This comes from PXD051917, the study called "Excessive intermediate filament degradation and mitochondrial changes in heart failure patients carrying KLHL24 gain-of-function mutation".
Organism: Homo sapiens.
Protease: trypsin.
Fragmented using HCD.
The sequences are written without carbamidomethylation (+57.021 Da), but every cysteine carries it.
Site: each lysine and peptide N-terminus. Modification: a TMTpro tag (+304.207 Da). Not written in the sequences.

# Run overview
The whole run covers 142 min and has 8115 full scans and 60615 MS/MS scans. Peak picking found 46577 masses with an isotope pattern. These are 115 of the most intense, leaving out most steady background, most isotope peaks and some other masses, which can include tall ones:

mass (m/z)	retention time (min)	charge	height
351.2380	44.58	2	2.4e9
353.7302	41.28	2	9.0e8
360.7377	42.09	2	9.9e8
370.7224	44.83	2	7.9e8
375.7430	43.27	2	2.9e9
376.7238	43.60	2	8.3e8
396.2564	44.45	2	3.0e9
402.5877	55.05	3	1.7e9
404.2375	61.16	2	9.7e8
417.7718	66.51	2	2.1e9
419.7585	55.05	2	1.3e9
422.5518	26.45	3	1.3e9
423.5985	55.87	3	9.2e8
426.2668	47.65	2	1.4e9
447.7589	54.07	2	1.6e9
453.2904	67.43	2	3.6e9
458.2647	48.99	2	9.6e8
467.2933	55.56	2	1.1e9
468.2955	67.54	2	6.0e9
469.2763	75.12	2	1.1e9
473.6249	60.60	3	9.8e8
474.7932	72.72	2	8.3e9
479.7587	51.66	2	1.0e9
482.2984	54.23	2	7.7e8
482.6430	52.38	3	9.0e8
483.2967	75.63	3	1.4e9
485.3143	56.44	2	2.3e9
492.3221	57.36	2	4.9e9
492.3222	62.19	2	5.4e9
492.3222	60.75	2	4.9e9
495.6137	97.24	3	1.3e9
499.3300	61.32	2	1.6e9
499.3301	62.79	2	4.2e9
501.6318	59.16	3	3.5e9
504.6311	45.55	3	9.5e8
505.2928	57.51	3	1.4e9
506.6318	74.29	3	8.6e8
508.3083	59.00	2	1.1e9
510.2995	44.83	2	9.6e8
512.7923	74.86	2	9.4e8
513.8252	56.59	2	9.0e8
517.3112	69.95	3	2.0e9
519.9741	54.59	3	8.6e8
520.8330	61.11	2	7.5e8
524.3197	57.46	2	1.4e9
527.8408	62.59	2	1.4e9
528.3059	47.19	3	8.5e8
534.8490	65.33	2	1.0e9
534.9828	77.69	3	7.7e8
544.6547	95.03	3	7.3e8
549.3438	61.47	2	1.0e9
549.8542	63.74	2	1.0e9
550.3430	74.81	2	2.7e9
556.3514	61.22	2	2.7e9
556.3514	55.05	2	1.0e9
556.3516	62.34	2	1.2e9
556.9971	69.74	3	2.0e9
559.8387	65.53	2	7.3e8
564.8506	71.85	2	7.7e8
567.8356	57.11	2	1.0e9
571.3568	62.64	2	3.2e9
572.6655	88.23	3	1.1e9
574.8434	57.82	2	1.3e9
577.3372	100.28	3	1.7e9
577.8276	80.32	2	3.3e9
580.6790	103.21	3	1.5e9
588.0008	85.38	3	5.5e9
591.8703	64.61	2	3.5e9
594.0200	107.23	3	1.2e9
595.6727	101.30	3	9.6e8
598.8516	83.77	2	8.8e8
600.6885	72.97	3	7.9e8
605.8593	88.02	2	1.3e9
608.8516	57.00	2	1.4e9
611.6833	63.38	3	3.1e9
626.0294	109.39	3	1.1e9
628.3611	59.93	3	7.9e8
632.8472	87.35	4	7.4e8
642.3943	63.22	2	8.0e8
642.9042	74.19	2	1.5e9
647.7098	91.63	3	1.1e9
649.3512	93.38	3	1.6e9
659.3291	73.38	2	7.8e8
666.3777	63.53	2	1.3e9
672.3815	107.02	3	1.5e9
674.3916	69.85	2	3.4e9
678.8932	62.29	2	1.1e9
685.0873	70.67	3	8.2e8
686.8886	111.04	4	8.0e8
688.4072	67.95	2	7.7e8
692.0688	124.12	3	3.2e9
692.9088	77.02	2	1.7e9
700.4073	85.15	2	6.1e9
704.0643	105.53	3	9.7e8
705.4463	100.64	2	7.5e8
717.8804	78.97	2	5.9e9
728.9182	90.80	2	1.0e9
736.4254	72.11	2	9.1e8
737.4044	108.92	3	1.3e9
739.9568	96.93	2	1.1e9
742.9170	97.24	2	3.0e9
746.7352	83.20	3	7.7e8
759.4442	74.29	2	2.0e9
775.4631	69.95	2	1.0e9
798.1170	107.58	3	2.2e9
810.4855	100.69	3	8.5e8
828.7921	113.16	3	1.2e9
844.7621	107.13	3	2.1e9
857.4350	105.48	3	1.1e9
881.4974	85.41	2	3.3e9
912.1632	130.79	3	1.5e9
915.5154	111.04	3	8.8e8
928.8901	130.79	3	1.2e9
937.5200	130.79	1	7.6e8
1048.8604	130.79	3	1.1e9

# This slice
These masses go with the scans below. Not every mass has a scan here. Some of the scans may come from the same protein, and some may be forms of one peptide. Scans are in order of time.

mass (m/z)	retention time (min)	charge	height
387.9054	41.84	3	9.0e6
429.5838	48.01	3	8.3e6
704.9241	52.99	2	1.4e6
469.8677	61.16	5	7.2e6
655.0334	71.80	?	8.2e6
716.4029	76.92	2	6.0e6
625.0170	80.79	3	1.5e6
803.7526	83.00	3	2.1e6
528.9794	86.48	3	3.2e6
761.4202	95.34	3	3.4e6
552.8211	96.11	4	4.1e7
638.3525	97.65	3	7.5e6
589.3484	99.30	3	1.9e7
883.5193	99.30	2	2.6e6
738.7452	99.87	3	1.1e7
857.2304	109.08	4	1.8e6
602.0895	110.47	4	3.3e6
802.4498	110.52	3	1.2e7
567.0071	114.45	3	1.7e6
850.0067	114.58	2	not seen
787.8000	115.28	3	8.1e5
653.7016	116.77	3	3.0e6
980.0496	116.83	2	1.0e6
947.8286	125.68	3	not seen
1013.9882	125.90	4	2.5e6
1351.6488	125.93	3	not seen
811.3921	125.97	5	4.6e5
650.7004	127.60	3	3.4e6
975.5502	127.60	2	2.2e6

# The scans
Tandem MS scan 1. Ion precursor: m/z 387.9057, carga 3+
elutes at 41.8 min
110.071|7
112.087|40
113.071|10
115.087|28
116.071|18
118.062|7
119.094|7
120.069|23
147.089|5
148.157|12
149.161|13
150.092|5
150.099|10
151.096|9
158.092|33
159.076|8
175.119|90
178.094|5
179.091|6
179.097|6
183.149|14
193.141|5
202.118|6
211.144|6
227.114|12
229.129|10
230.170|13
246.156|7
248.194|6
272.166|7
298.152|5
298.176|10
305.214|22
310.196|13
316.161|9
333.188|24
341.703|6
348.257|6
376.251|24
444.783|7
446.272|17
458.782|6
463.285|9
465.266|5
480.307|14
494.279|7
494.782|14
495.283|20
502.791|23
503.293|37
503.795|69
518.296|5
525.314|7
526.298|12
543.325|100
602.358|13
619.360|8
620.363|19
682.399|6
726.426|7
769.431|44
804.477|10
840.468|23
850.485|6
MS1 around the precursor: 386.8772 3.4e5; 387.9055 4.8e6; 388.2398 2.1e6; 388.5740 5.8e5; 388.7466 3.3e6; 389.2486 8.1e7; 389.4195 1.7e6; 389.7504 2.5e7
Peak labels: 112.087 immonium R-NH3, 158.092 y1-NH3, 159.076 int. SA, 175.119 y1, 183.149 int. PL-CO, 211.144 int. PL, 229.129 y2-NH3, 246.156 y2, 272.166 y5++, 298.176 int. PLS, 305.214 whole tag, 310.196 b3++, 316.161 y3-NH3, 333.188 y3, 341.703 y6-NH3++, 348.257 a1, 376.251 b1, 446.272 y4, 458.782 b6++, 463.285 b2, 525.314 y5-H2O, 526.298 y5-NH3, 543.325 y5, 602.358 b3-NH3, 682.399 y6-NH3, 769.431 y7-NH3
Peptide call: ASRPLSAR
Reliability: high
Runners-up: none close
From: Microtubule-associated protein 1S (MAP1S, Q66K74)

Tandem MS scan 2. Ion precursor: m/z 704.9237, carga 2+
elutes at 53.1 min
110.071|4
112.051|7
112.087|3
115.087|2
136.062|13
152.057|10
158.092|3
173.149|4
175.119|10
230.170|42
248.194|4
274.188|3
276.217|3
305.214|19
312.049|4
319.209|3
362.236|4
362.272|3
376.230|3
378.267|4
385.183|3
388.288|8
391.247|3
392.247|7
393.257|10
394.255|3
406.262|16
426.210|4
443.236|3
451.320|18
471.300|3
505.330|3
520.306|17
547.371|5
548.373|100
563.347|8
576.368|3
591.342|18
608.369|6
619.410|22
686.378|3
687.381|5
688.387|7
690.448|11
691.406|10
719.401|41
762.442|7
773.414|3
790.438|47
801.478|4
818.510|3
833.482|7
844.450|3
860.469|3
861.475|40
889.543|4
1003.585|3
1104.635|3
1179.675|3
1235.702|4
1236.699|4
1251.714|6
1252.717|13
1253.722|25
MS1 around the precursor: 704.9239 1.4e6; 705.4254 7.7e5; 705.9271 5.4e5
Peak labels: 305.214 whole tag, 378.267 a1, 385.183 int. NAQA, 406.262 b1, 451.320 y1, 520.306 b2, 548.373 y2, 563.347 a3, 591.342 b3, 619.410 y3, 690.448 y4, 691.406 a4, 719.401 b4, 762.442 a5, 773.414 b5-NH3, 790.438 b5, 801.478 y5-NH3, 818.510 y5, 833.482 a6, 844.450 b6-NH3, 861.475 b6, 889.543 y6, 1003.585 y7
Peptide call: TNAQAAPK
Reliability: high
Runners-up: none close
From: Microtubule-associated protein 1S (MAP1S, Q66K74)

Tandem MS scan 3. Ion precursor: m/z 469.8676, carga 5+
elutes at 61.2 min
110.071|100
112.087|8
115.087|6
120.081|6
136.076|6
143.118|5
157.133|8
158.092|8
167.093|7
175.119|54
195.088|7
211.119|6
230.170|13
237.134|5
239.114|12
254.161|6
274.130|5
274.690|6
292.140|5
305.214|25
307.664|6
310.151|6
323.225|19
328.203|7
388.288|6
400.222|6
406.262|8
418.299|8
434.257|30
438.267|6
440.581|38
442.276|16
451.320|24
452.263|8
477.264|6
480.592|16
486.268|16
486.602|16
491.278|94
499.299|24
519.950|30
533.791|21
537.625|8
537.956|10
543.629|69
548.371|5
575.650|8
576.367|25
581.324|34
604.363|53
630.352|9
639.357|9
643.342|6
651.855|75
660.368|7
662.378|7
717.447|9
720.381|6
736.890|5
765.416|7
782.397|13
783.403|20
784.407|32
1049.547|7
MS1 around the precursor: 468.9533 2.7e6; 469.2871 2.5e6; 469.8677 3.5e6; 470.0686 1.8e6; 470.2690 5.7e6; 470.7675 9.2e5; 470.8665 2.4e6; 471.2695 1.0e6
Peak labels: 110.071 immonium H, 112.087 immonium R-NH3, 158.092 y1-NH3, 175.119 y1, 211.119 int. TH-CO, 239.114 int. TH, 254.161 int. PR, 292.140 int. ATH-H2O, 305.214 whole tag, 310.151 int. ATH, 328.203 y6++, 406.262 a1, 434.257 b1, 440.581 y12+++, 486.268 y13+++, 486.602 y13+++ 13C, 491.278 b2, 499.299 y5, 519.950 y14+++, 533.791 y10++, 543.629 y15+++, 576.367 a3, 581.324 y16+++, 604.363 b3, 651.855 y12-NH3++, 660.368 y12++, 717.447 b4, 720.381 y13-NH3++, 1049.547 y10-NH3
Peptide call: EGLLATHPRPGQERPGVAR
Reliability: high
Runners-up: none close
From: Microtubule-associated protein 1S (MAP1S, Q66K74)

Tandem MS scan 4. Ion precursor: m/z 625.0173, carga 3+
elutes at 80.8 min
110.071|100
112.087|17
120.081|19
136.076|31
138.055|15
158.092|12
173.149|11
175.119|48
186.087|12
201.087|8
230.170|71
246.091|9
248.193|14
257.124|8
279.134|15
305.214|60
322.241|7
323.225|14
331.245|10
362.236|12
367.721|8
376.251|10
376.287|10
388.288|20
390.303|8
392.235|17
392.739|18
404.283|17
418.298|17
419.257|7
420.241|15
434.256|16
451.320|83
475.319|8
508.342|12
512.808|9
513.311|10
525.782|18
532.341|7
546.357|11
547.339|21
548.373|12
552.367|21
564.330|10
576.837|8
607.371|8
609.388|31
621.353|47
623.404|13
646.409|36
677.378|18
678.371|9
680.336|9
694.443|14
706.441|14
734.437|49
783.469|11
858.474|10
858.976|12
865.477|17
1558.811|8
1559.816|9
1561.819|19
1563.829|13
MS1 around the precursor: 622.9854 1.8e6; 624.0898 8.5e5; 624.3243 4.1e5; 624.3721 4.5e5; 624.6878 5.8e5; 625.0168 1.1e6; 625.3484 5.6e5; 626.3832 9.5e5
Peak labels: 305.214 whole tag, 451.320 y1, 552.367 y2, 564.330 b3, 621.353 b4, 623.404 y3, 694.443 y4, 706.441 a5, 734.437 b5, 865.477 b6
Peptide call: STAGIMNAEAATK
Reliability: high
Runners-up: none close
From: MAP7 domain-containing protein 3 (MAP7D3, Q8IWC1)

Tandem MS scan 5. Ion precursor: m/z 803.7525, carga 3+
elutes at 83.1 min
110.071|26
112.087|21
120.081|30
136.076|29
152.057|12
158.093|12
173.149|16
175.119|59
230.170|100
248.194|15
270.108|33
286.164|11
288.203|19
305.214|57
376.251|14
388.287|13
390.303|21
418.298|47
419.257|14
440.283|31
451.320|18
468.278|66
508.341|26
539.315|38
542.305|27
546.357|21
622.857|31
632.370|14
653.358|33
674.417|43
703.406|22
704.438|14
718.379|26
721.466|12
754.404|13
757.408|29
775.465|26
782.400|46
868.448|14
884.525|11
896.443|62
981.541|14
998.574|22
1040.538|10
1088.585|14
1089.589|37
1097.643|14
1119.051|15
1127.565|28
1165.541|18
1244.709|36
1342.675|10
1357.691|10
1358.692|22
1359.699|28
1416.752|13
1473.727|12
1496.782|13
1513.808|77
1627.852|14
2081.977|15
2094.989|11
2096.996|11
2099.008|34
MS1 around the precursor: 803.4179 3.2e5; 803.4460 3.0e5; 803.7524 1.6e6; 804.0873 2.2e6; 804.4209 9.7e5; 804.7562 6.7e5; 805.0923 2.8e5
Peak labels: 112.087 immonium R-NH3, 120.081 immonium F, 136.076 immonium Y, 158.093 y1-NH3, 175.119 y1, 270.108 int. PGD, 305.214 whole tag, 440.283 a1, 468.278 b1, 539.315 b2, 622.857 y7++, 653.358 b3, 704.438 y3-NH3, 721.466 y3, 754.404 a4, 757.408 y10++, 782.400 b4, 868.448 a5, 884.525 y4, 896.443 b5, 981.541 y5-NH3, 998.574 y5, 1097.643 y6, 1165.541 b8, 1244.709 y7, 1416.752 y9, 1496.782 y10-NH3, 1513.808 y10, 1627.852 y11
Peptide call: YANENPGDFVNYNKR
Reliability: high
Runners-up: none close
From: Inactive phospholipase C-like protein 2 (PLCL2, Q9UPR0)

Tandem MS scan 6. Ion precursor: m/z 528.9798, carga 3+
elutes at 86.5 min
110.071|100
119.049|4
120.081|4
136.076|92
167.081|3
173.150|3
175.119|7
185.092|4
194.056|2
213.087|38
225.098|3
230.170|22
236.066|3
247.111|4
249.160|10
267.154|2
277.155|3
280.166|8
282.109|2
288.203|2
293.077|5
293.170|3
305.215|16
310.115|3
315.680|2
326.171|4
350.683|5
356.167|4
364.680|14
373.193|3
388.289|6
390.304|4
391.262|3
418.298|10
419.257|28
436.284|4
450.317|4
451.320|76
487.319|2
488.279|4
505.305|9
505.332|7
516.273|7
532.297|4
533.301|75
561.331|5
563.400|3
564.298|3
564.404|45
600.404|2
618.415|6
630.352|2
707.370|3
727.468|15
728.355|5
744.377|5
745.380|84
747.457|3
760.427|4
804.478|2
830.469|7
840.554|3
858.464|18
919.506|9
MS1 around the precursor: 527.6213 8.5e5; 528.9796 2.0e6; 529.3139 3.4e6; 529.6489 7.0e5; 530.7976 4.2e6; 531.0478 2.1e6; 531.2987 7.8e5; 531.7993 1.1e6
Peak labels: 136.076 immonium Y, 185.092 int. PD-CO, 213.087 int. PD, 249.160 int. LY-CO, 277.155 int. LY, 305.215 whole tag, 326.171 int. PDL, 391.262 a1, 419.257 b1, 451.320 y1, 505.305 a2, 516.273 b2-NH3, 533.301 b2, 564.404 y2, 630.352 b3, 727.468 y3, 728.355 b4-NH3, 745.380 b4, 830.469 a5, 840.554 y4, 858.464 b5
Peptide call: NNPDLYLK
Reliability: high
Runners-up: none close
From: Deoxyribonuclease TATDN1 (TATDN1, Q6P1N9)

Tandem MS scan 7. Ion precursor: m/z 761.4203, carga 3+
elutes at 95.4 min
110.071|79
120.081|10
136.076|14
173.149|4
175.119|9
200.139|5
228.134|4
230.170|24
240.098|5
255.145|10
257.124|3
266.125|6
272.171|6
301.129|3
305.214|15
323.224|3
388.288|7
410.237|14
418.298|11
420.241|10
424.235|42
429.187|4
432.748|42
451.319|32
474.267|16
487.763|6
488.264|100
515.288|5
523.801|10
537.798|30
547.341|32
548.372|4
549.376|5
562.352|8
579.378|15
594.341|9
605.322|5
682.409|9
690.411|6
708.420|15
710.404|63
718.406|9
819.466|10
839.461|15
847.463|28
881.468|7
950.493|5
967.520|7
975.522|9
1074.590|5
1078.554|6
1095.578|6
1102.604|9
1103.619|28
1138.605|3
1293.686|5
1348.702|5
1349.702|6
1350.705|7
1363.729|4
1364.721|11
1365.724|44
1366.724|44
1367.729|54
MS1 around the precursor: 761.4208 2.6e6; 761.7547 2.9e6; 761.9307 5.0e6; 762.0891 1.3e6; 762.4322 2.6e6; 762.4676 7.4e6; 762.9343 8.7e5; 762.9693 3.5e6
Peak labels: 110.071 immonium H, 136.076 immonium Y, 200.139 int. QV-CO, 228.134 int. QV, 257.124 int. QQ, 266.125 int. HQ, 301.129 int. YH, 305.214 whole tag, 418.298 b1, 424.235 b4++, 429.187 int. YHQ, 451.319 y1, 488.264 b5++, 537.798 b6++, 547.341 b2, 562.352 y2-NH3, 579.378 y2, 594.341 b7++, 682.409 a3, 690.411 y3-H2O, 708.420 y3, 710.404 b3, 819.466 a4, 839.461 y4, 847.463 b4, 950.493 y5-NH3, 967.520 y5, 975.522 b5, 1074.590 b6, 1078.554 y6-NH3, 1095.578 y6
Peptide call: LEYHQVIQQMEQK
Reliability: high
Runners-up: none close
From: Nucleobindin-2 (NUCB2, P80303)
Probable second peptide in the scan: DANLYISGLPR (2+), giving 175.119 y1, 272.171 y2, 605.322 b3, 718.406 b4, 881.468 b5, 1103.619 y10, 1138.605 b8

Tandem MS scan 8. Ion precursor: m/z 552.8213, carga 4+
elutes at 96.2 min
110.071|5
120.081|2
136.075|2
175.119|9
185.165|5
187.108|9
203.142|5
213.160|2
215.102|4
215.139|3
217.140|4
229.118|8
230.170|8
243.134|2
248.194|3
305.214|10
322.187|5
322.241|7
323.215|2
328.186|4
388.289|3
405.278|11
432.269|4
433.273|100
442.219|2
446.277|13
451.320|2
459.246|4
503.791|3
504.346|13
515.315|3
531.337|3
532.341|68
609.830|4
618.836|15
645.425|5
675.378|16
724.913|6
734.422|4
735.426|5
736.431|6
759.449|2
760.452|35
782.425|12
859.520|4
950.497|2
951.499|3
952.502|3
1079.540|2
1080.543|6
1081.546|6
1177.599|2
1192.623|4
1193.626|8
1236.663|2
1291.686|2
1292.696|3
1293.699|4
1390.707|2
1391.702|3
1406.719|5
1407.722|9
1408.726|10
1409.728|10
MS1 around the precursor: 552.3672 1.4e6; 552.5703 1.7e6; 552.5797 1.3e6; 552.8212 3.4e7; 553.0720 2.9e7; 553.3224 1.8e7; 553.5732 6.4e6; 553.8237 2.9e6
Peak labels: 110.071 immonium H, 120.081 immonium F, 175.119 y1, 185.165 int. VI-CO, 187.108 int. DV-CO, 213.160 int. VI, 215.102 int. DV, 215.139 int. LE-CO, 229.118 int. ID, 243.134 int. LE, 305.214 whole tag, 322.187 y2, 328.186 int. VID, 405.278 a1, 433.273 b1, 442.219 y3-NH3, 446.277 y4++, 459.246 y3, 503.791 y5++, 504.346 a2, 515.315 b2-NH3, 532.341 b2, 609.830 y7-H2O++, 618.836 y7++, 645.425 b3, 675.378 y8++, 724.913 y9++, 760.452 b4, 782.425 y10++, 859.520 b5, 1236.663 y7
Peptide call: QVIDVLETDKHFR
Reliability: high
Runners-up: none close
From: Nucleobindin-2 (NUCB2, P80303)

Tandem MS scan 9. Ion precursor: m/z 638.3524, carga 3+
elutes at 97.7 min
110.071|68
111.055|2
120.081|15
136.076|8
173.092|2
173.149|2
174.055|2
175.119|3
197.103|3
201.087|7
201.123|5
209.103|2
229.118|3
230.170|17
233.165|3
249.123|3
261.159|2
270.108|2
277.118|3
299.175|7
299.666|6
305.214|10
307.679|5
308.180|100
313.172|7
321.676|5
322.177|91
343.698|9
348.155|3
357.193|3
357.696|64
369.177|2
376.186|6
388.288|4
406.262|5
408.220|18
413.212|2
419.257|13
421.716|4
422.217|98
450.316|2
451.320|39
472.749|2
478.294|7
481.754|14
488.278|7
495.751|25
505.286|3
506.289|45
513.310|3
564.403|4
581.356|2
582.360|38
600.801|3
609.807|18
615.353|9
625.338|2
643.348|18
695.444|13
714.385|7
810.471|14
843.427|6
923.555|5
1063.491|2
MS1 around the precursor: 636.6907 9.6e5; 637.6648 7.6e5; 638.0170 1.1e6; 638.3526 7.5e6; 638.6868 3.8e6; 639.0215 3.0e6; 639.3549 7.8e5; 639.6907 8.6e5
Peak labels: 110.071 immonium H, 120.081 immonium F, 173.092 int. AE-CO, 201.087 int. AE, 201.123 int. LD-CO, 209.103 int. HA, 229.118 int. LD, 233.165 int. FL-CO, 249.123 int. EF-CO, 261.159 int. FL, 277.118 int. EF, 305.214 whole tag, 313.172 b3-H2O++, 322.177 b3++, 348.155 int. AEF, 357.696 b4++, 376.186 int. FLD, 413.212 b5-H2O++, 419.257 b1, 422.217 b5++, 451.320 y1, 478.294 a2, 488.278 b2-H2O, 495.751 b6++, 506.289 b2, 582.360 y2, 600.801 b8-H2O++, 609.807 b8++, 615.353 a3, 625.338 b3-H2O, 643.348 b3, 695.444 y3, 714.385 b4, 810.471 y4, 843.427 b5, 923.555 y5
Peptide call: NSHAEFLDIMK
Reliability: high
Runners-up: none close
From: Deoxyribonuclease TATDN1 (TATDN1, Q6P1N9)

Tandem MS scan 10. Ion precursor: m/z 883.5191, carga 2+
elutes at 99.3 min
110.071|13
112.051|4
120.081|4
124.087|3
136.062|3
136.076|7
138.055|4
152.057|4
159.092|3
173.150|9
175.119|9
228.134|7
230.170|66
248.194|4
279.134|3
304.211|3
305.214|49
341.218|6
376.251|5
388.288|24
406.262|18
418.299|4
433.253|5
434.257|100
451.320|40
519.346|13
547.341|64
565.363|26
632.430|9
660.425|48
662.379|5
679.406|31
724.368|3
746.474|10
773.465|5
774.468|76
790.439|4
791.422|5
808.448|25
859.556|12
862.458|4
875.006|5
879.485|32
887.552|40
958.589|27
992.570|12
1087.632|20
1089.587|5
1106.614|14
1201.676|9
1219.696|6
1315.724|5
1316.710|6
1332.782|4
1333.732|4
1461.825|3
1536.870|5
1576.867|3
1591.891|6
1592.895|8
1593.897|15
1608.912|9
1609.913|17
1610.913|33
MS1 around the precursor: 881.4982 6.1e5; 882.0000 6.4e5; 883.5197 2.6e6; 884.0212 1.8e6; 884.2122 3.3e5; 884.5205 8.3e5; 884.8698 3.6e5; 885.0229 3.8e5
Peak labels: 228.134 int. LN, 305.214 whole tag, 341.218 int. LLN, 406.262 a1, 434.257 b1, 451.320 y1, 519.346 a2, 547.341 b2, 565.363 y2, 632.430 a3, 660.425 b3, 662.379 y3-NH3, 679.406 y3, 746.474 a4, 774.468 b4, 790.439 y4-H2O, 791.422 y4-NH3, 808.448 y4, 859.556 a5, 862.458 y5-NH3, 875.006 precursor-NH3++, 879.485 y5, 887.552 b5, 958.589 b6, 992.570 y6, 1087.632 b7, 1089.587 y7-NH3, 1106.614 y7, 1201.676 b8, 1219.696 y8, 1315.724 b9, 1332.782 y9
Peptide call: ELLNLAENNK
Reliability: high
Runners-up: none close
From: Deoxyribonuclease TATDN1 (TATDN1, Q6P1N9)

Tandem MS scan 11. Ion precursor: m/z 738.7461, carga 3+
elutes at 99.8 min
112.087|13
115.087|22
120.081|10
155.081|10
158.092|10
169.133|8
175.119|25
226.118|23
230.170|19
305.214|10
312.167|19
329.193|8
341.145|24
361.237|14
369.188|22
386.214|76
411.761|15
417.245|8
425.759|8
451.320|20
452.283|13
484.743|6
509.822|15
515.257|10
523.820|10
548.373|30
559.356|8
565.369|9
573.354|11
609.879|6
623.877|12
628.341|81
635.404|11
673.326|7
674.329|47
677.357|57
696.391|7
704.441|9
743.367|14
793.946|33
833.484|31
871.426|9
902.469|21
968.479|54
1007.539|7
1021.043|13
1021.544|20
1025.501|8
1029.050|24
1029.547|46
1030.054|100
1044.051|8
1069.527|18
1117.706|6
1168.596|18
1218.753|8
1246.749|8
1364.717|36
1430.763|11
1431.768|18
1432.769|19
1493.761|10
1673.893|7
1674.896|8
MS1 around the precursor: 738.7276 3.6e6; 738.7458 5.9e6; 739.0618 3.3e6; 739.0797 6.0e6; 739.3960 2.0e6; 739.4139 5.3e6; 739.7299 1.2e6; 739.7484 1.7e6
Peak labels: 112.087 immonium R-NH3, 120.081 immonium F, 155.081 int. GP, 158.092 y1-NH3, 175.119 y1, 226.118 int. PQ, 305.214 whole tag, 312.167 y3-NH3, 329.193 y3, 341.145 int. PQD, 361.237 b3++, 369.188 y4-NH3, 386.214 y4, 417.245 b4-NH3++, 425.759 b4++, 452.283 b1, 484.743 y9++, 515.257 y5, 523.820 b6++, 565.369 b2, 573.354 b7++, 623.877 b8++, 628.341 y6, 704.441 b3-NH3, 743.367 y7, 793.946 b11++, 833.484 b4-NH3, 871.426 y8, 968.479 y9, 1069.527 y10, 1168.596 y11, 1218.753 a8, 1246.749 b8, 1364.717 y13, 1493.761 y14
Peptide call: FLREPVVTPQDLEGPGR
Reliability: high
Runners-up: none close
From: Microtubule-associated protein 1S (MAP1S, Q66K74)

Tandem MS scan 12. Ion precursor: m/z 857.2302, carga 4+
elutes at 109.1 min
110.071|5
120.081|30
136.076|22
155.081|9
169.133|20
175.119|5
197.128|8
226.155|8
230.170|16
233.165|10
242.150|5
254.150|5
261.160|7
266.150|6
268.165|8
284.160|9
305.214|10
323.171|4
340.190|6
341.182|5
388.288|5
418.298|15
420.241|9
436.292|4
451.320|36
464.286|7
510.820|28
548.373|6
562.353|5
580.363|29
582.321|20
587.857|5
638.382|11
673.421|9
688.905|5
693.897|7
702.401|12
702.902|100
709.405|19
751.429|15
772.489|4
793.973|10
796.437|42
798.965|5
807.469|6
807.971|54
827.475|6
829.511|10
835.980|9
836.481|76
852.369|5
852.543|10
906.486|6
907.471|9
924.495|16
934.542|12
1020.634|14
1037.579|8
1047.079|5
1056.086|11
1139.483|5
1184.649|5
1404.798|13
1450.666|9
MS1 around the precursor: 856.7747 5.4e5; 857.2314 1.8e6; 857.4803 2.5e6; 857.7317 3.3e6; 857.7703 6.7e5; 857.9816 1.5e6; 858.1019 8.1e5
Peak labels: 120.081 immonium F, 155.081 int. PG, 169.133 int. PV-CO, 197.128 int. PV, 233.165 int. IF-CO, 242.150 int. LQ, 254.150 int. GPV, 261.160 int. IF, 266.150 int. PAP, 268.165 int. PLG, 284.160 int. PVS, 305.214 whole tag, 323.171 int. PAPG, 341.182 int. GPVS, 420.241 b1, 451.320 y1, 464.286 int. PLGPV, 510.820 b4++, 562.353 y2-H2O, 580.363 y2, 587.857 b6++, 638.382 b7++, 693.897 b8-H2O++, 702.902 b8++, 709.405 y3, 751.429 b9++, 796.437 y4, 798.965 b10-H2O++, 807.971 b10++, 827.475 b11-H2O++, 836.481 b11++, 852.543 b2, 906.486 y14++, 907.471 y5-NH3, 924.495 y5, 934.542 b13++, 1020.634 b4, 1037.579 y6, 1056.086 b16-H2O++, 1184.649 y7, 1404.798 b8
Peptide call: DKPAPGTEPLGPVSSSIFLQSEEK
Reliability: high
Runners-up: none close
From: Proline-rich basic protein 1 (PROB1, E7EW31)

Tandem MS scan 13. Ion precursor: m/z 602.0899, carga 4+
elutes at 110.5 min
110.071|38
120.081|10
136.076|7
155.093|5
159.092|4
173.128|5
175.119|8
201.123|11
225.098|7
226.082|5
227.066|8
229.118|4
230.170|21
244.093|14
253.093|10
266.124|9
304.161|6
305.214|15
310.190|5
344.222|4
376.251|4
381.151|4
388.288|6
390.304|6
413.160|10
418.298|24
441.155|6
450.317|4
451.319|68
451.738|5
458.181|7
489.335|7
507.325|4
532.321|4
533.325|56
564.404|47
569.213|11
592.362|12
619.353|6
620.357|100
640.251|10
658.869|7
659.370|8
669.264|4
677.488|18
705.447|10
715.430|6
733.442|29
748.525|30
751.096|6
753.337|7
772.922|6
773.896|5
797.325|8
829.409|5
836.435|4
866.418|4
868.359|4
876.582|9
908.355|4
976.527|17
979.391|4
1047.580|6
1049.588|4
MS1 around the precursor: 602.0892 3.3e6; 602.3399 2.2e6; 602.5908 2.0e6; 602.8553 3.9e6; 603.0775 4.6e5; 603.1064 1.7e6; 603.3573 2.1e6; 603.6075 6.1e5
Peak labels: 110.071 immonium H, 173.128 int. SL-CO, 201.123 int. SL, 225.098 int. DH-CO, 229.118 int. DI, 244.093 int. QD, 253.093 int. DH, 266.124 int. HQ, 305.214 whole tag, 381.151 int. DHQ, 390.304 a1, 418.298 b1, 441.155 int. GMDH, 451.319 y1, 507.325 y6++, 533.325 b2, 564.404 y2, 592.362 a3, 620.357 b3, 658.869 y9++, 659.370 y9++ 13C, 677.488 y3, 705.447 a4, 715.430 b4-H2O, 733.442 b4, 748.525 y4, 772.922 y11++, 829.409 b12++, 876.582 y5, 976.527 b6
Peptide call: LDSLQDIGMDHQALLK
Reliability: high
Runners-up: none close
From: Nucleobindin-2 (NUCB2, P80303)

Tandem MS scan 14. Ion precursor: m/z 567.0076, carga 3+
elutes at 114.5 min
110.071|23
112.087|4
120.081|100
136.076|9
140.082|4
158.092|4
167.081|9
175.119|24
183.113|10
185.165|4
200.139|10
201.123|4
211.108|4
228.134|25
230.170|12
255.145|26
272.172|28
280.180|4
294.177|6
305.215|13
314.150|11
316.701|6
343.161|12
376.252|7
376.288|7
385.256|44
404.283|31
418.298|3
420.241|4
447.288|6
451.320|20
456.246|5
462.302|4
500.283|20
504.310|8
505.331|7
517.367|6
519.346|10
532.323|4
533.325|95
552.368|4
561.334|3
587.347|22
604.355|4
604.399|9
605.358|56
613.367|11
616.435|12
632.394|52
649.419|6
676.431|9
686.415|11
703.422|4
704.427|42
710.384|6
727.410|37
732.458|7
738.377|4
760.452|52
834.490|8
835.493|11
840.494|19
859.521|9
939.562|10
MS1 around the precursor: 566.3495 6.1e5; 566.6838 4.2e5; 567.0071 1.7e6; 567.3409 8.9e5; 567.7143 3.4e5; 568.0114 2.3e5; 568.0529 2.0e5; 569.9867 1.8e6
Peak labels: 112.087 immonium R-NH3, 158.092 y1-NH3, 175.119 y1, 200.139 int. VQ-CO, 228.134 int. VQ, 255.145 y2-NH3, 272.172 y2, 305.215 whole tag, 343.161 int. NID, 376.288 a1, 385.256 y3, 404.283 b1, 456.246 int. EVQV, 500.283 y4, 505.331 a2, 533.325 b2, 561.334 precursor-NH3+++, 604.399 a3, 613.367 y5, 632.394 b3, 710.384 y6-NH3, 727.410 y6, 732.458 a4, 760.452 b4, 840.494 y7, 859.521 b5, 939.562 y8
Peptide call: VEVQVLNIDIPR
Reliability: high
Runners-up: none close
From: S1 RNA-binding domain-containing protein 1 (SRBD1, Q8N5C6)

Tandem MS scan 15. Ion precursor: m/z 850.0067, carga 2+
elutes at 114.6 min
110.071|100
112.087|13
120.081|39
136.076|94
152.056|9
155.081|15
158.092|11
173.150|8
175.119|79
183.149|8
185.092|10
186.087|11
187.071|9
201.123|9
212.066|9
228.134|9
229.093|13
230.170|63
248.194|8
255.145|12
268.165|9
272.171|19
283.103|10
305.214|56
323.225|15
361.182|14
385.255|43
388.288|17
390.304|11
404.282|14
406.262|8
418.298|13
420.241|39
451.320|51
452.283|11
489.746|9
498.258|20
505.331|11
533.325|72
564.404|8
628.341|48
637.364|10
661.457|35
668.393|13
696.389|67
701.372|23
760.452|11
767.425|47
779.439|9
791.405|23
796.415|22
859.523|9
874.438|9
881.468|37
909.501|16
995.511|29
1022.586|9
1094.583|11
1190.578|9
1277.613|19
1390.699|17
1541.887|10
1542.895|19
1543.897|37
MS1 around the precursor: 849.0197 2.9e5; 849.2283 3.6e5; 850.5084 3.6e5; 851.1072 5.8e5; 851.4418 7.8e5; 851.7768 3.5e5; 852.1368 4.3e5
The same neutral mass as scan 14, in a different charge state and at about the same time. Shared peaks include that scan's b1, b2, b4, b5, y1, y2 and y3.
Peak labels: 112.087 immonium R-NH3, 158.092 y1-NH3, 175.119 y1, 255.145 y2-NH3, 272.171 y2, 305.214 whole tag, 385.255 y3, 404.282 b1, 505.331 a2, 533.325 b2, 760.452 b4, 859.523 b5
Peptide call: VEVQVLNIDIPR
Reliability: high
Runners-up: none close
From: S1 RNA-binding domain-containing protein 1 (SRBD1, Q8N5C6)

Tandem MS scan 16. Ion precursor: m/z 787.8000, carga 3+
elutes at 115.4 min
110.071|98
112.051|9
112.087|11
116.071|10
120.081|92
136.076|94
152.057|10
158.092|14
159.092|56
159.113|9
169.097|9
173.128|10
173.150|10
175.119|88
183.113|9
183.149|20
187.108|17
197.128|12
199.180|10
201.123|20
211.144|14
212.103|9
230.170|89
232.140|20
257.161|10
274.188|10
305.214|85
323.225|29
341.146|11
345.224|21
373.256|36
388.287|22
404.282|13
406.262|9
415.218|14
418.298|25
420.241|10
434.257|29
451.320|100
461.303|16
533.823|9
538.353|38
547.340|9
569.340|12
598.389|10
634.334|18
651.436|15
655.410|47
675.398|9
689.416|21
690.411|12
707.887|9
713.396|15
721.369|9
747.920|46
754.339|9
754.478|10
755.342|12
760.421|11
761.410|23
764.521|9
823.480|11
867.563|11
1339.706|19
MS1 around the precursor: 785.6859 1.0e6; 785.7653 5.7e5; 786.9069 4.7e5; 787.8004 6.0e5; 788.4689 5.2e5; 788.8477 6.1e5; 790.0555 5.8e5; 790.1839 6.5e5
Peak labels: 120.081 immonium F, 305.214 whole tag, 406.262 a1, 434.257 b1, 451.320 y1, 533.823 b4++, 569.340 b5++, 598.389 y2, 655.410 y3, 690.411 b7++, 747.920 b8++, 754.478 y4, 867.563 y5
Peptide call: EKAEALEDLVGFK
Reliability: high
Runners-up: none close
From: Proliferation marker protein Ki-67 (MKI67, P46013)

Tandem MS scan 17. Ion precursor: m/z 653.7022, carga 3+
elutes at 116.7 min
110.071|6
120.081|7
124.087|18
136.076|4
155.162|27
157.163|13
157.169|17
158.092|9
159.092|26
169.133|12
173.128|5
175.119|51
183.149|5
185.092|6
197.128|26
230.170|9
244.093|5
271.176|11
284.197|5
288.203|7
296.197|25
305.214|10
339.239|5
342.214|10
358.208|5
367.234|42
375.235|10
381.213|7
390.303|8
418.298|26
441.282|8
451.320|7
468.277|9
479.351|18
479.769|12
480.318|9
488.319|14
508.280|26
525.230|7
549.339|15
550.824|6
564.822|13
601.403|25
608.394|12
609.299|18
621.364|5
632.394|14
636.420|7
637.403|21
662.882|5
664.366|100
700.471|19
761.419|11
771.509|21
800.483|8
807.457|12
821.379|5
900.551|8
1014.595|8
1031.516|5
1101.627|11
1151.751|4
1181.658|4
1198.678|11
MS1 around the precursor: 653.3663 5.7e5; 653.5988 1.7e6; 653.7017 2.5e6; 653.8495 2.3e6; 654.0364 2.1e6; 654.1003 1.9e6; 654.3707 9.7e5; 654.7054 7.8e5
Peak labels: 158.092 y1-NH3, 175.119 y1, 185.092 int. PS, 244.093 int. NE, 271.176 y2-NH3, 284.197 int. AVL, 288.203 y2, 305.214 whole tag, 358.208 y3-NH3, 375.235 y3, 390.303 a1, 418.298 b1, 488.319 y4, 525.230 int. PPSNE, 549.339 b2, 601.403 y5, 664.366 b3, 700.471 y6, 761.419 b4, 771.509 y7, 900.551 y8, 1014.595 y9, 1101.627 y10, 1181.658 y11-NH3, 1198.678 y11
Peptide call: LMDPPSNEAVLLSIR
Reliability: high
Runners-up: none close
From: ATP-dependent DNA/RNA helicase DHX36 (DHX36, Q9H2U1)

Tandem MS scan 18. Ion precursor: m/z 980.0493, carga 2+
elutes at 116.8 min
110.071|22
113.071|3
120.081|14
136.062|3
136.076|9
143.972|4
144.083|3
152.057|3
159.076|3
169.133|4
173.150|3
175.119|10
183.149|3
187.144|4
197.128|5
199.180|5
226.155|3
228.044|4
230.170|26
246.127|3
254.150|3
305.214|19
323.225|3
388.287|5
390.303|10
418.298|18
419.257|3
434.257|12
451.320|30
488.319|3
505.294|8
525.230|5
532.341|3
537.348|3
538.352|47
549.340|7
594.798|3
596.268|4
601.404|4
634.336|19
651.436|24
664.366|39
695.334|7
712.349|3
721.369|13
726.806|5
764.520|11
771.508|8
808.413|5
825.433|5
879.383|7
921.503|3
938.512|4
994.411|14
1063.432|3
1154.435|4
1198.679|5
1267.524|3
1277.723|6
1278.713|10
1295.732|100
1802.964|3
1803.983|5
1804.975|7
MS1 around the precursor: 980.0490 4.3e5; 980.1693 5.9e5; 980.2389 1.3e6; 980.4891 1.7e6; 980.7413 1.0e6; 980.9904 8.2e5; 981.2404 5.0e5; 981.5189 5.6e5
Same neutral mass as scan 17, at another charge and at about the same time. Recurring here: that scan's b1, b2, b3, y1, y4, y5, y7 and y11.
Peak labels: 175.119 y1, 305.214 whole tag, 390.303 a1, 418.298 b1, 488.319 y4, 525.230 int. PPSNE, 549.340 b2, 596.268 int. PPSNEA, 601.404 y5, 664.366 b3, 771.508 y7, 1198.679 y11, 1277.723 y12-H2O, 1278.713 y12-NH3, 1295.732 y12
Peptide call: LMDPPSNEAVLLSIR
Reliability: high
Runners-up: none close
From: ATP-dependent DNA/RNA helicase DHX36 (DHX36, Q9H2U1)
Probable second peptide in the scan: EYDLIVHQLATYPDVNNSIK (3+), giving 451.320 y1, 651.436 y3, 712.349 b3, 825.433 b4, 938.512 b5

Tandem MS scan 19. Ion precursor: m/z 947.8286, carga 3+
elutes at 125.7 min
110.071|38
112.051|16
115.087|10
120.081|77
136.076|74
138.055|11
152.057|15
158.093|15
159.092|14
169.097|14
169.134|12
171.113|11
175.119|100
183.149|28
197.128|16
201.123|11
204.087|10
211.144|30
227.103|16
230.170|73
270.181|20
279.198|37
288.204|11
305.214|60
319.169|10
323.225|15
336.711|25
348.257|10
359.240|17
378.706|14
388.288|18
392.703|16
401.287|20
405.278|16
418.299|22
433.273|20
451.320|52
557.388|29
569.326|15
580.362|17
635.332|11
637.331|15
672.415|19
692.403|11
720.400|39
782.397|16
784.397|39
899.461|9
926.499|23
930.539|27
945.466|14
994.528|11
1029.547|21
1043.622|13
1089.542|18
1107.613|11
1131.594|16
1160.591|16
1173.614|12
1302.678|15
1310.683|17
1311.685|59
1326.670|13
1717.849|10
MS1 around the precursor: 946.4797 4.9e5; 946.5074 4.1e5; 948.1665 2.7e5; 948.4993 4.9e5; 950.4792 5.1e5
Peak labels: 120.081 immonium F, 136.076 immonium Y, 158.093 y1-NH3, 175.119 y1, 279.198 y4++, 288.204 y2, 305.214 whole tag, 336.711 y5++, 401.287 y3, 405.278 a1, 433.273 b1, 557.388 y4, 637.331 b3, 672.415 y5, 720.400 b4-CH4SO, 784.397 b4, 899.461 y7-NH3, 926.499 precursor-CH4SO+++, 930.539 b6-CH4SO, 994.528 b6, 1029.547 y17++, 1043.622 b7-CH4SO, 1107.613 b7, 1131.594 y19++, 1326.670 y11-NH3, 1717.849 y14-NH3
Peptide call: QM[Oxidation]GFPLIYVEAEQVEDDRLLR
Reliability: high
Runners-up: none close
From: Puromycin-sensitive aminopeptidase (NPEPPS, P55786)

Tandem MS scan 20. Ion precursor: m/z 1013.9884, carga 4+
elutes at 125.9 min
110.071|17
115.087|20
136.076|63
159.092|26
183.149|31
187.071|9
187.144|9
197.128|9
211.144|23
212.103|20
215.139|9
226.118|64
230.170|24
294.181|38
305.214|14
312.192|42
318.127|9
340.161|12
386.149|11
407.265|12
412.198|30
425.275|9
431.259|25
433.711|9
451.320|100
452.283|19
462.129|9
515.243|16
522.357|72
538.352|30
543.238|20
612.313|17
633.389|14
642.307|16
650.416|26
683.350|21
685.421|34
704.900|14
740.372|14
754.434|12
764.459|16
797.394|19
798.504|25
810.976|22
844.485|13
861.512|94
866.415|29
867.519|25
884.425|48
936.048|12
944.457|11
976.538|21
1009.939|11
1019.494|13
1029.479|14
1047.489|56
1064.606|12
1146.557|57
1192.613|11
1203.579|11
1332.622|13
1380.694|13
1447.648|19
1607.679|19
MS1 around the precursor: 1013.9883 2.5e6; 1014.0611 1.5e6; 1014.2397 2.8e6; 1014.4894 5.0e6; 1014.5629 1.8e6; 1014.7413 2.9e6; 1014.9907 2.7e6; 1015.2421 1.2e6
Peak labels: 136.076 immonium Y, 159.092 immonium W, 183.149 int. PI-CO, 187.071 int. GE, 187.144 int. IT-CO, 197.128 int. VP, 211.144 int. PI, 212.103 int. PN, 215.139 int. IT, 226.118 int. PQ, 294.181 int. PIT-H2O, 305.214 whole tag, 312.192 int. PIT, 318.127 int. WM, 340.161 int. PNQ, 386.149 int. CPQ, 412.198 int. PQW, 425.275 int. PITI, 431.259 y5++, 451.320 y1, 452.283 b1, 462.129 int. GEDC, 522.357 y2, 543.238 int. PQWM, 612.313 b2, 633.389 y3-NH3, 642.307 int. PQWMV, 650.416 y3, 683.350 b3, 740.372 b4, 764.459 y4, 797.394 b5, 844.485 y5-NH3, 861.512 y5, 866.415 b6-H2O, 884.425 b6, 976.538 y6, 1019.494 a7, 1029.479 b7-H2O, 1047.489 b7, 1146.557 b8, 1192.613 y8, 1203.579 b9, 1332.622 b10, 1380.694 y10, 1447.648 b11, 1607.679 b12
Peptide call: FCAGGSYVGEDCPQWMVPITISTSEDPNQAK
Reliability: high
Runners-up: none close
From: Puromycin-sensitive aminopeptidase (NPEPPS, P55786)

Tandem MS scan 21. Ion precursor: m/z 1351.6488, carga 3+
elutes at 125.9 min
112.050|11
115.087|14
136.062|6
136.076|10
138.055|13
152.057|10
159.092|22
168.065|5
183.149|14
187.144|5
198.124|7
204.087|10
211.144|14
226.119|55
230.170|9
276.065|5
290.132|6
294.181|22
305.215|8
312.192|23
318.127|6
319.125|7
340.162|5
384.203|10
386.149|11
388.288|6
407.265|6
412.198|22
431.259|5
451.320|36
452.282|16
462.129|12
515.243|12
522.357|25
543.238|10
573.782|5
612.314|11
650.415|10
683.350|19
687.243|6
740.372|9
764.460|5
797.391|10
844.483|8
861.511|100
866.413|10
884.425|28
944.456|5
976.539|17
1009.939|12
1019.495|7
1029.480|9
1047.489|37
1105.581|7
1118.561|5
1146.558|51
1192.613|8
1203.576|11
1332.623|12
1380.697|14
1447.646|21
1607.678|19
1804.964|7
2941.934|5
Same neutral mass as scan 20, in a different charge state and at about the same time. The peaks in common include that scan's y2, y3, y4, y5, y5++, y6, y8 and y10.
Peak labels: 136.076 immonium Y, 159.092 immonium W, 183.149 int. PI-CO, 198.124 int. PQ-CO, 211.144 int. PI, 226.119 int. PQ, 276.065 int. DC, 290.132 int. WM-CO, 294.181 int. PIT-H2O, 305.215 whole tag, 312.192 int. PIT, 318.127 int. WM, 340.162 int. PNQ, 386.149 int. CPQ, 412.198 int. PQW, 431.259 y5++, 451.320 y1, 452.282 b1, 462.129 int. GEDC, 522.357 y2, 543.238 int. PQWM, 612.314 b2, 650.415 y3, 683.350 b3, 740.372 b4, 764.460 y4, 797.391 b5, 844.483 y5-NH3, 861.511 y5, 866.413 b6-H2O, 884.425 b6, 976.539 y6, 1019.495 a7, 1029.480 b7-H2O, 1047.489 b7, 1105.581 y7, 1118.561 a8, 1146.558 b8, 1192.613 y8, 1203.576 b9, 1332.623 b10, 1380.697 y10, 1447.646 b11, 1607.678 b12, 1804.964 y14
Peptide call: FCAGGSYVGEDCPQWMVPITISTSEDPNQAK
Reliability: high
Runners-up: none close
From: Puromycin-sensitive aminopeptidase (NPEPPS, P55786)

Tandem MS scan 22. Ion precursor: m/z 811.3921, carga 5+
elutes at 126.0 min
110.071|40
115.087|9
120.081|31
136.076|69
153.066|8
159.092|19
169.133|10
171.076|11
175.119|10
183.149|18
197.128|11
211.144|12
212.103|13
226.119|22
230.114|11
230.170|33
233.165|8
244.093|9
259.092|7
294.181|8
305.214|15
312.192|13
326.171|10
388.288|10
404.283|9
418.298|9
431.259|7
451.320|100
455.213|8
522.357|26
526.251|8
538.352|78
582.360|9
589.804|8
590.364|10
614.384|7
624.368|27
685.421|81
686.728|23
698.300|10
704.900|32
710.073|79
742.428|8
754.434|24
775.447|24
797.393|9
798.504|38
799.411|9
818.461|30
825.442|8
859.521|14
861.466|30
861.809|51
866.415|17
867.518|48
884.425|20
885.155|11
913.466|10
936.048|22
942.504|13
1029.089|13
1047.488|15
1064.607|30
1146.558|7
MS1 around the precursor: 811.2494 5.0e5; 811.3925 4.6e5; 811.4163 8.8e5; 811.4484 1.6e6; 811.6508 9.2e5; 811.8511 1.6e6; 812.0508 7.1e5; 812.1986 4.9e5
The same neutral mass as scan 20, at another charge and at about the same time. Shared peaks include that scan's b5, b6, b7, b8, y1, y2 and y5++.
Peak labels: 120.081 immonium F, 136.076 immonium Y, 159.092 immonium W, 294.181 int. PIT-H2O, 305.214 whole tag, 312.192 int. PIT, 431.259 y5++, 451.320 y1, 522.357 y2, 797.393 b5, 866.415 b6-H2O, 884.425 b6, 1047.488 b7, 1146.558 b8
Peptide call: FCAGGSYVGEDCPQWMVPITISTSEDPNQAK
Reliability: low
Runners-up: none close
From: Puromycin-sensitive aminopeptidase (NPEPPS, P55786), if the peptide is right

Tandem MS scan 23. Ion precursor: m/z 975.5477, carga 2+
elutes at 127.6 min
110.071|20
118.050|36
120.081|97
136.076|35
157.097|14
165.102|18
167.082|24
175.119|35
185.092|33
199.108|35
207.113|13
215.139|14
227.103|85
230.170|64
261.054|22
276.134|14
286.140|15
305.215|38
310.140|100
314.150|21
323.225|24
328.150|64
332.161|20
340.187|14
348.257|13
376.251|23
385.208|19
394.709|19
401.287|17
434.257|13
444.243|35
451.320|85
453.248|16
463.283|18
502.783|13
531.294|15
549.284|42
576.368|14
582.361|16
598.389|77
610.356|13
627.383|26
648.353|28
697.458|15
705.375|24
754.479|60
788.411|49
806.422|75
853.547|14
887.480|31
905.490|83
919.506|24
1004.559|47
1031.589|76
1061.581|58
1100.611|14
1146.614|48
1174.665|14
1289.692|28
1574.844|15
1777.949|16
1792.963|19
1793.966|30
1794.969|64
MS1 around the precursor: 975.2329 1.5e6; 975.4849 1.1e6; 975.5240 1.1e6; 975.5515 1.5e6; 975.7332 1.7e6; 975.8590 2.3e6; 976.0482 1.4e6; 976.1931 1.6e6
Peak labels: 136.076 immonium Y, 175.119 y1, 305.215 whole tag, 348.257 a1, 376.251 b1, 401.287 y3, 463.283 b2, 576.368 b3, 610.356 y5-NH3, 627.383 y5, 919.506 b6, 1031.589 y8, 1146.614 y9, 1574.844 y13
Peptide call: ASLLDDYQLPEILR
Reliability: high
Runners-up: none close
From: ATP-dependent DNA/RNA helicase DHX36 (DHX36, Q9H2U1)
Probable second peptide in the scan: EDVGTVVGIDLGTTYSCVGVFK (3+), giving 451.320 y1, 549.284 b2, 598.389 y2, 648.353 b3, 697.458 y3, 705.375 b4, 754.479 y4, 806.422 b5, 853.547 y5, 905.490 b6, 1004.559 b7, 1061.581 b8, 1100.611 y7, 1174.665 b9, 1289.692 b10

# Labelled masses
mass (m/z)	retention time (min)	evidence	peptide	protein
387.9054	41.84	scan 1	ASRPLSAR	MAP1S
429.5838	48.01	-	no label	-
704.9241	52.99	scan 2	TNAQAAPK	MAP1S
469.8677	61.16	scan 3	EGLLATHPRPGQERPGVAR	MAP1S
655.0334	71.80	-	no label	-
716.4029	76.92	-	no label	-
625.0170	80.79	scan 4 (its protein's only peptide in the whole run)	STAGIMNAEAATK	MAP7D3 (rests on one peptide)
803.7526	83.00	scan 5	YANENPGDFVNYNKR	PLCL2
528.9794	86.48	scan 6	NNPDLYLK	TATDN1
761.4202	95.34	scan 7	LEYHQVIQQMEQK	NUCB2
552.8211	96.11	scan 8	QVIDVLETDKHFR	NUCB2
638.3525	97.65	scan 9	NSHAEFLDIMK	TATDN1
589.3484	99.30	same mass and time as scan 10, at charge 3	ELLNLAENNK	TATDN1
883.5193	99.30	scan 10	ELLNLAENNK	TATDN1
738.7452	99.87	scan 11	FLREPVVTPQDLEGPGR	MAP1S
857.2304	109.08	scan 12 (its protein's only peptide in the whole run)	DKPAPGTEPLGPVSSSIFLQSEEK	PROB1 (rests on one peptide)
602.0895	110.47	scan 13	LDSLQDIGMDHQALLK	NUCB2
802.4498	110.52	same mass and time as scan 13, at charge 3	LDSLQDIGMDHQALLK	NUCB2
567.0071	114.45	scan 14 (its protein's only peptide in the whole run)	VEVQVLNIDIPR	SRBD1 (rests on one peptide)
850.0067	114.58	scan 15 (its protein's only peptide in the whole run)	VEVQVLNIDIPR	SRBD1 (rests on one peptide)
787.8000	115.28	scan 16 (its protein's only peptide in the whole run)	EKAEALEDLVGFK	MKI67 (rests on one peptide)
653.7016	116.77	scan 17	LMDPPSNEAVLLSIR	DHX36
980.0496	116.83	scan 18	LMDPPSNEAVLLSIR	DHX36
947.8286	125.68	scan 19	QM[Oxidation]GFPLIYVEAEQVEDDRLLR	NPEPPS
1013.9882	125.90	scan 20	FCAGGSYVGEDCPQWMVPITISTSEDPNQAK	NPEPPS
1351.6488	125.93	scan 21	FCAGGSYVGEDCPQWMVPITISTSEDPNQAK	NPEPPS
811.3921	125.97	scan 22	FCAGGSYVGEDCPQWMVPITISTSEDPNQAK (uncertain)	NPEPPS, if the peptide is right
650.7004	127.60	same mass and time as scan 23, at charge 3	ASLLDDYQLPEILR	DHX36
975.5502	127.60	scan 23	ASLLDDYQLPEILR	DHX36

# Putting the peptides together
- Scans 1, 2, 3 and 11: 4 peptides of Microtubule-associated protein 1S (MAP1S, Q66K74). These scans cover residues 453-469, 485-503, 554-561 and 895-902 of its 1059 residues.
- Scans 6, 9 and 10: 3 peptides of Deoxyribonuclease TATDN1 (TATDN1, Q6P1N9). These scans cover residues 87-104 and 152-162 of its 297 residues.
- Scans 7, 8 and 13: 3 peptides of Nucleobindin-2 (NUCB2, P80303). These scans cover residues 60-72, 122-137 and 387-399 of its 420 residues.
- Scans 17, 18 and 23: 2 peptides of ATP-dependent DNA/RNA helicase DHX36 (DHX36, Q9H2U1). These scans cover residues 620-633 and 658-672 of its 1008 residues.
- Scans 19, 20 and 21: 2 peptides of Puromycin-sensitive aminopeptidase (NPEPPS, P55786). These scans cover residues 500-520 and 526-556 of its 919 residues. Scan 22 may belong here too.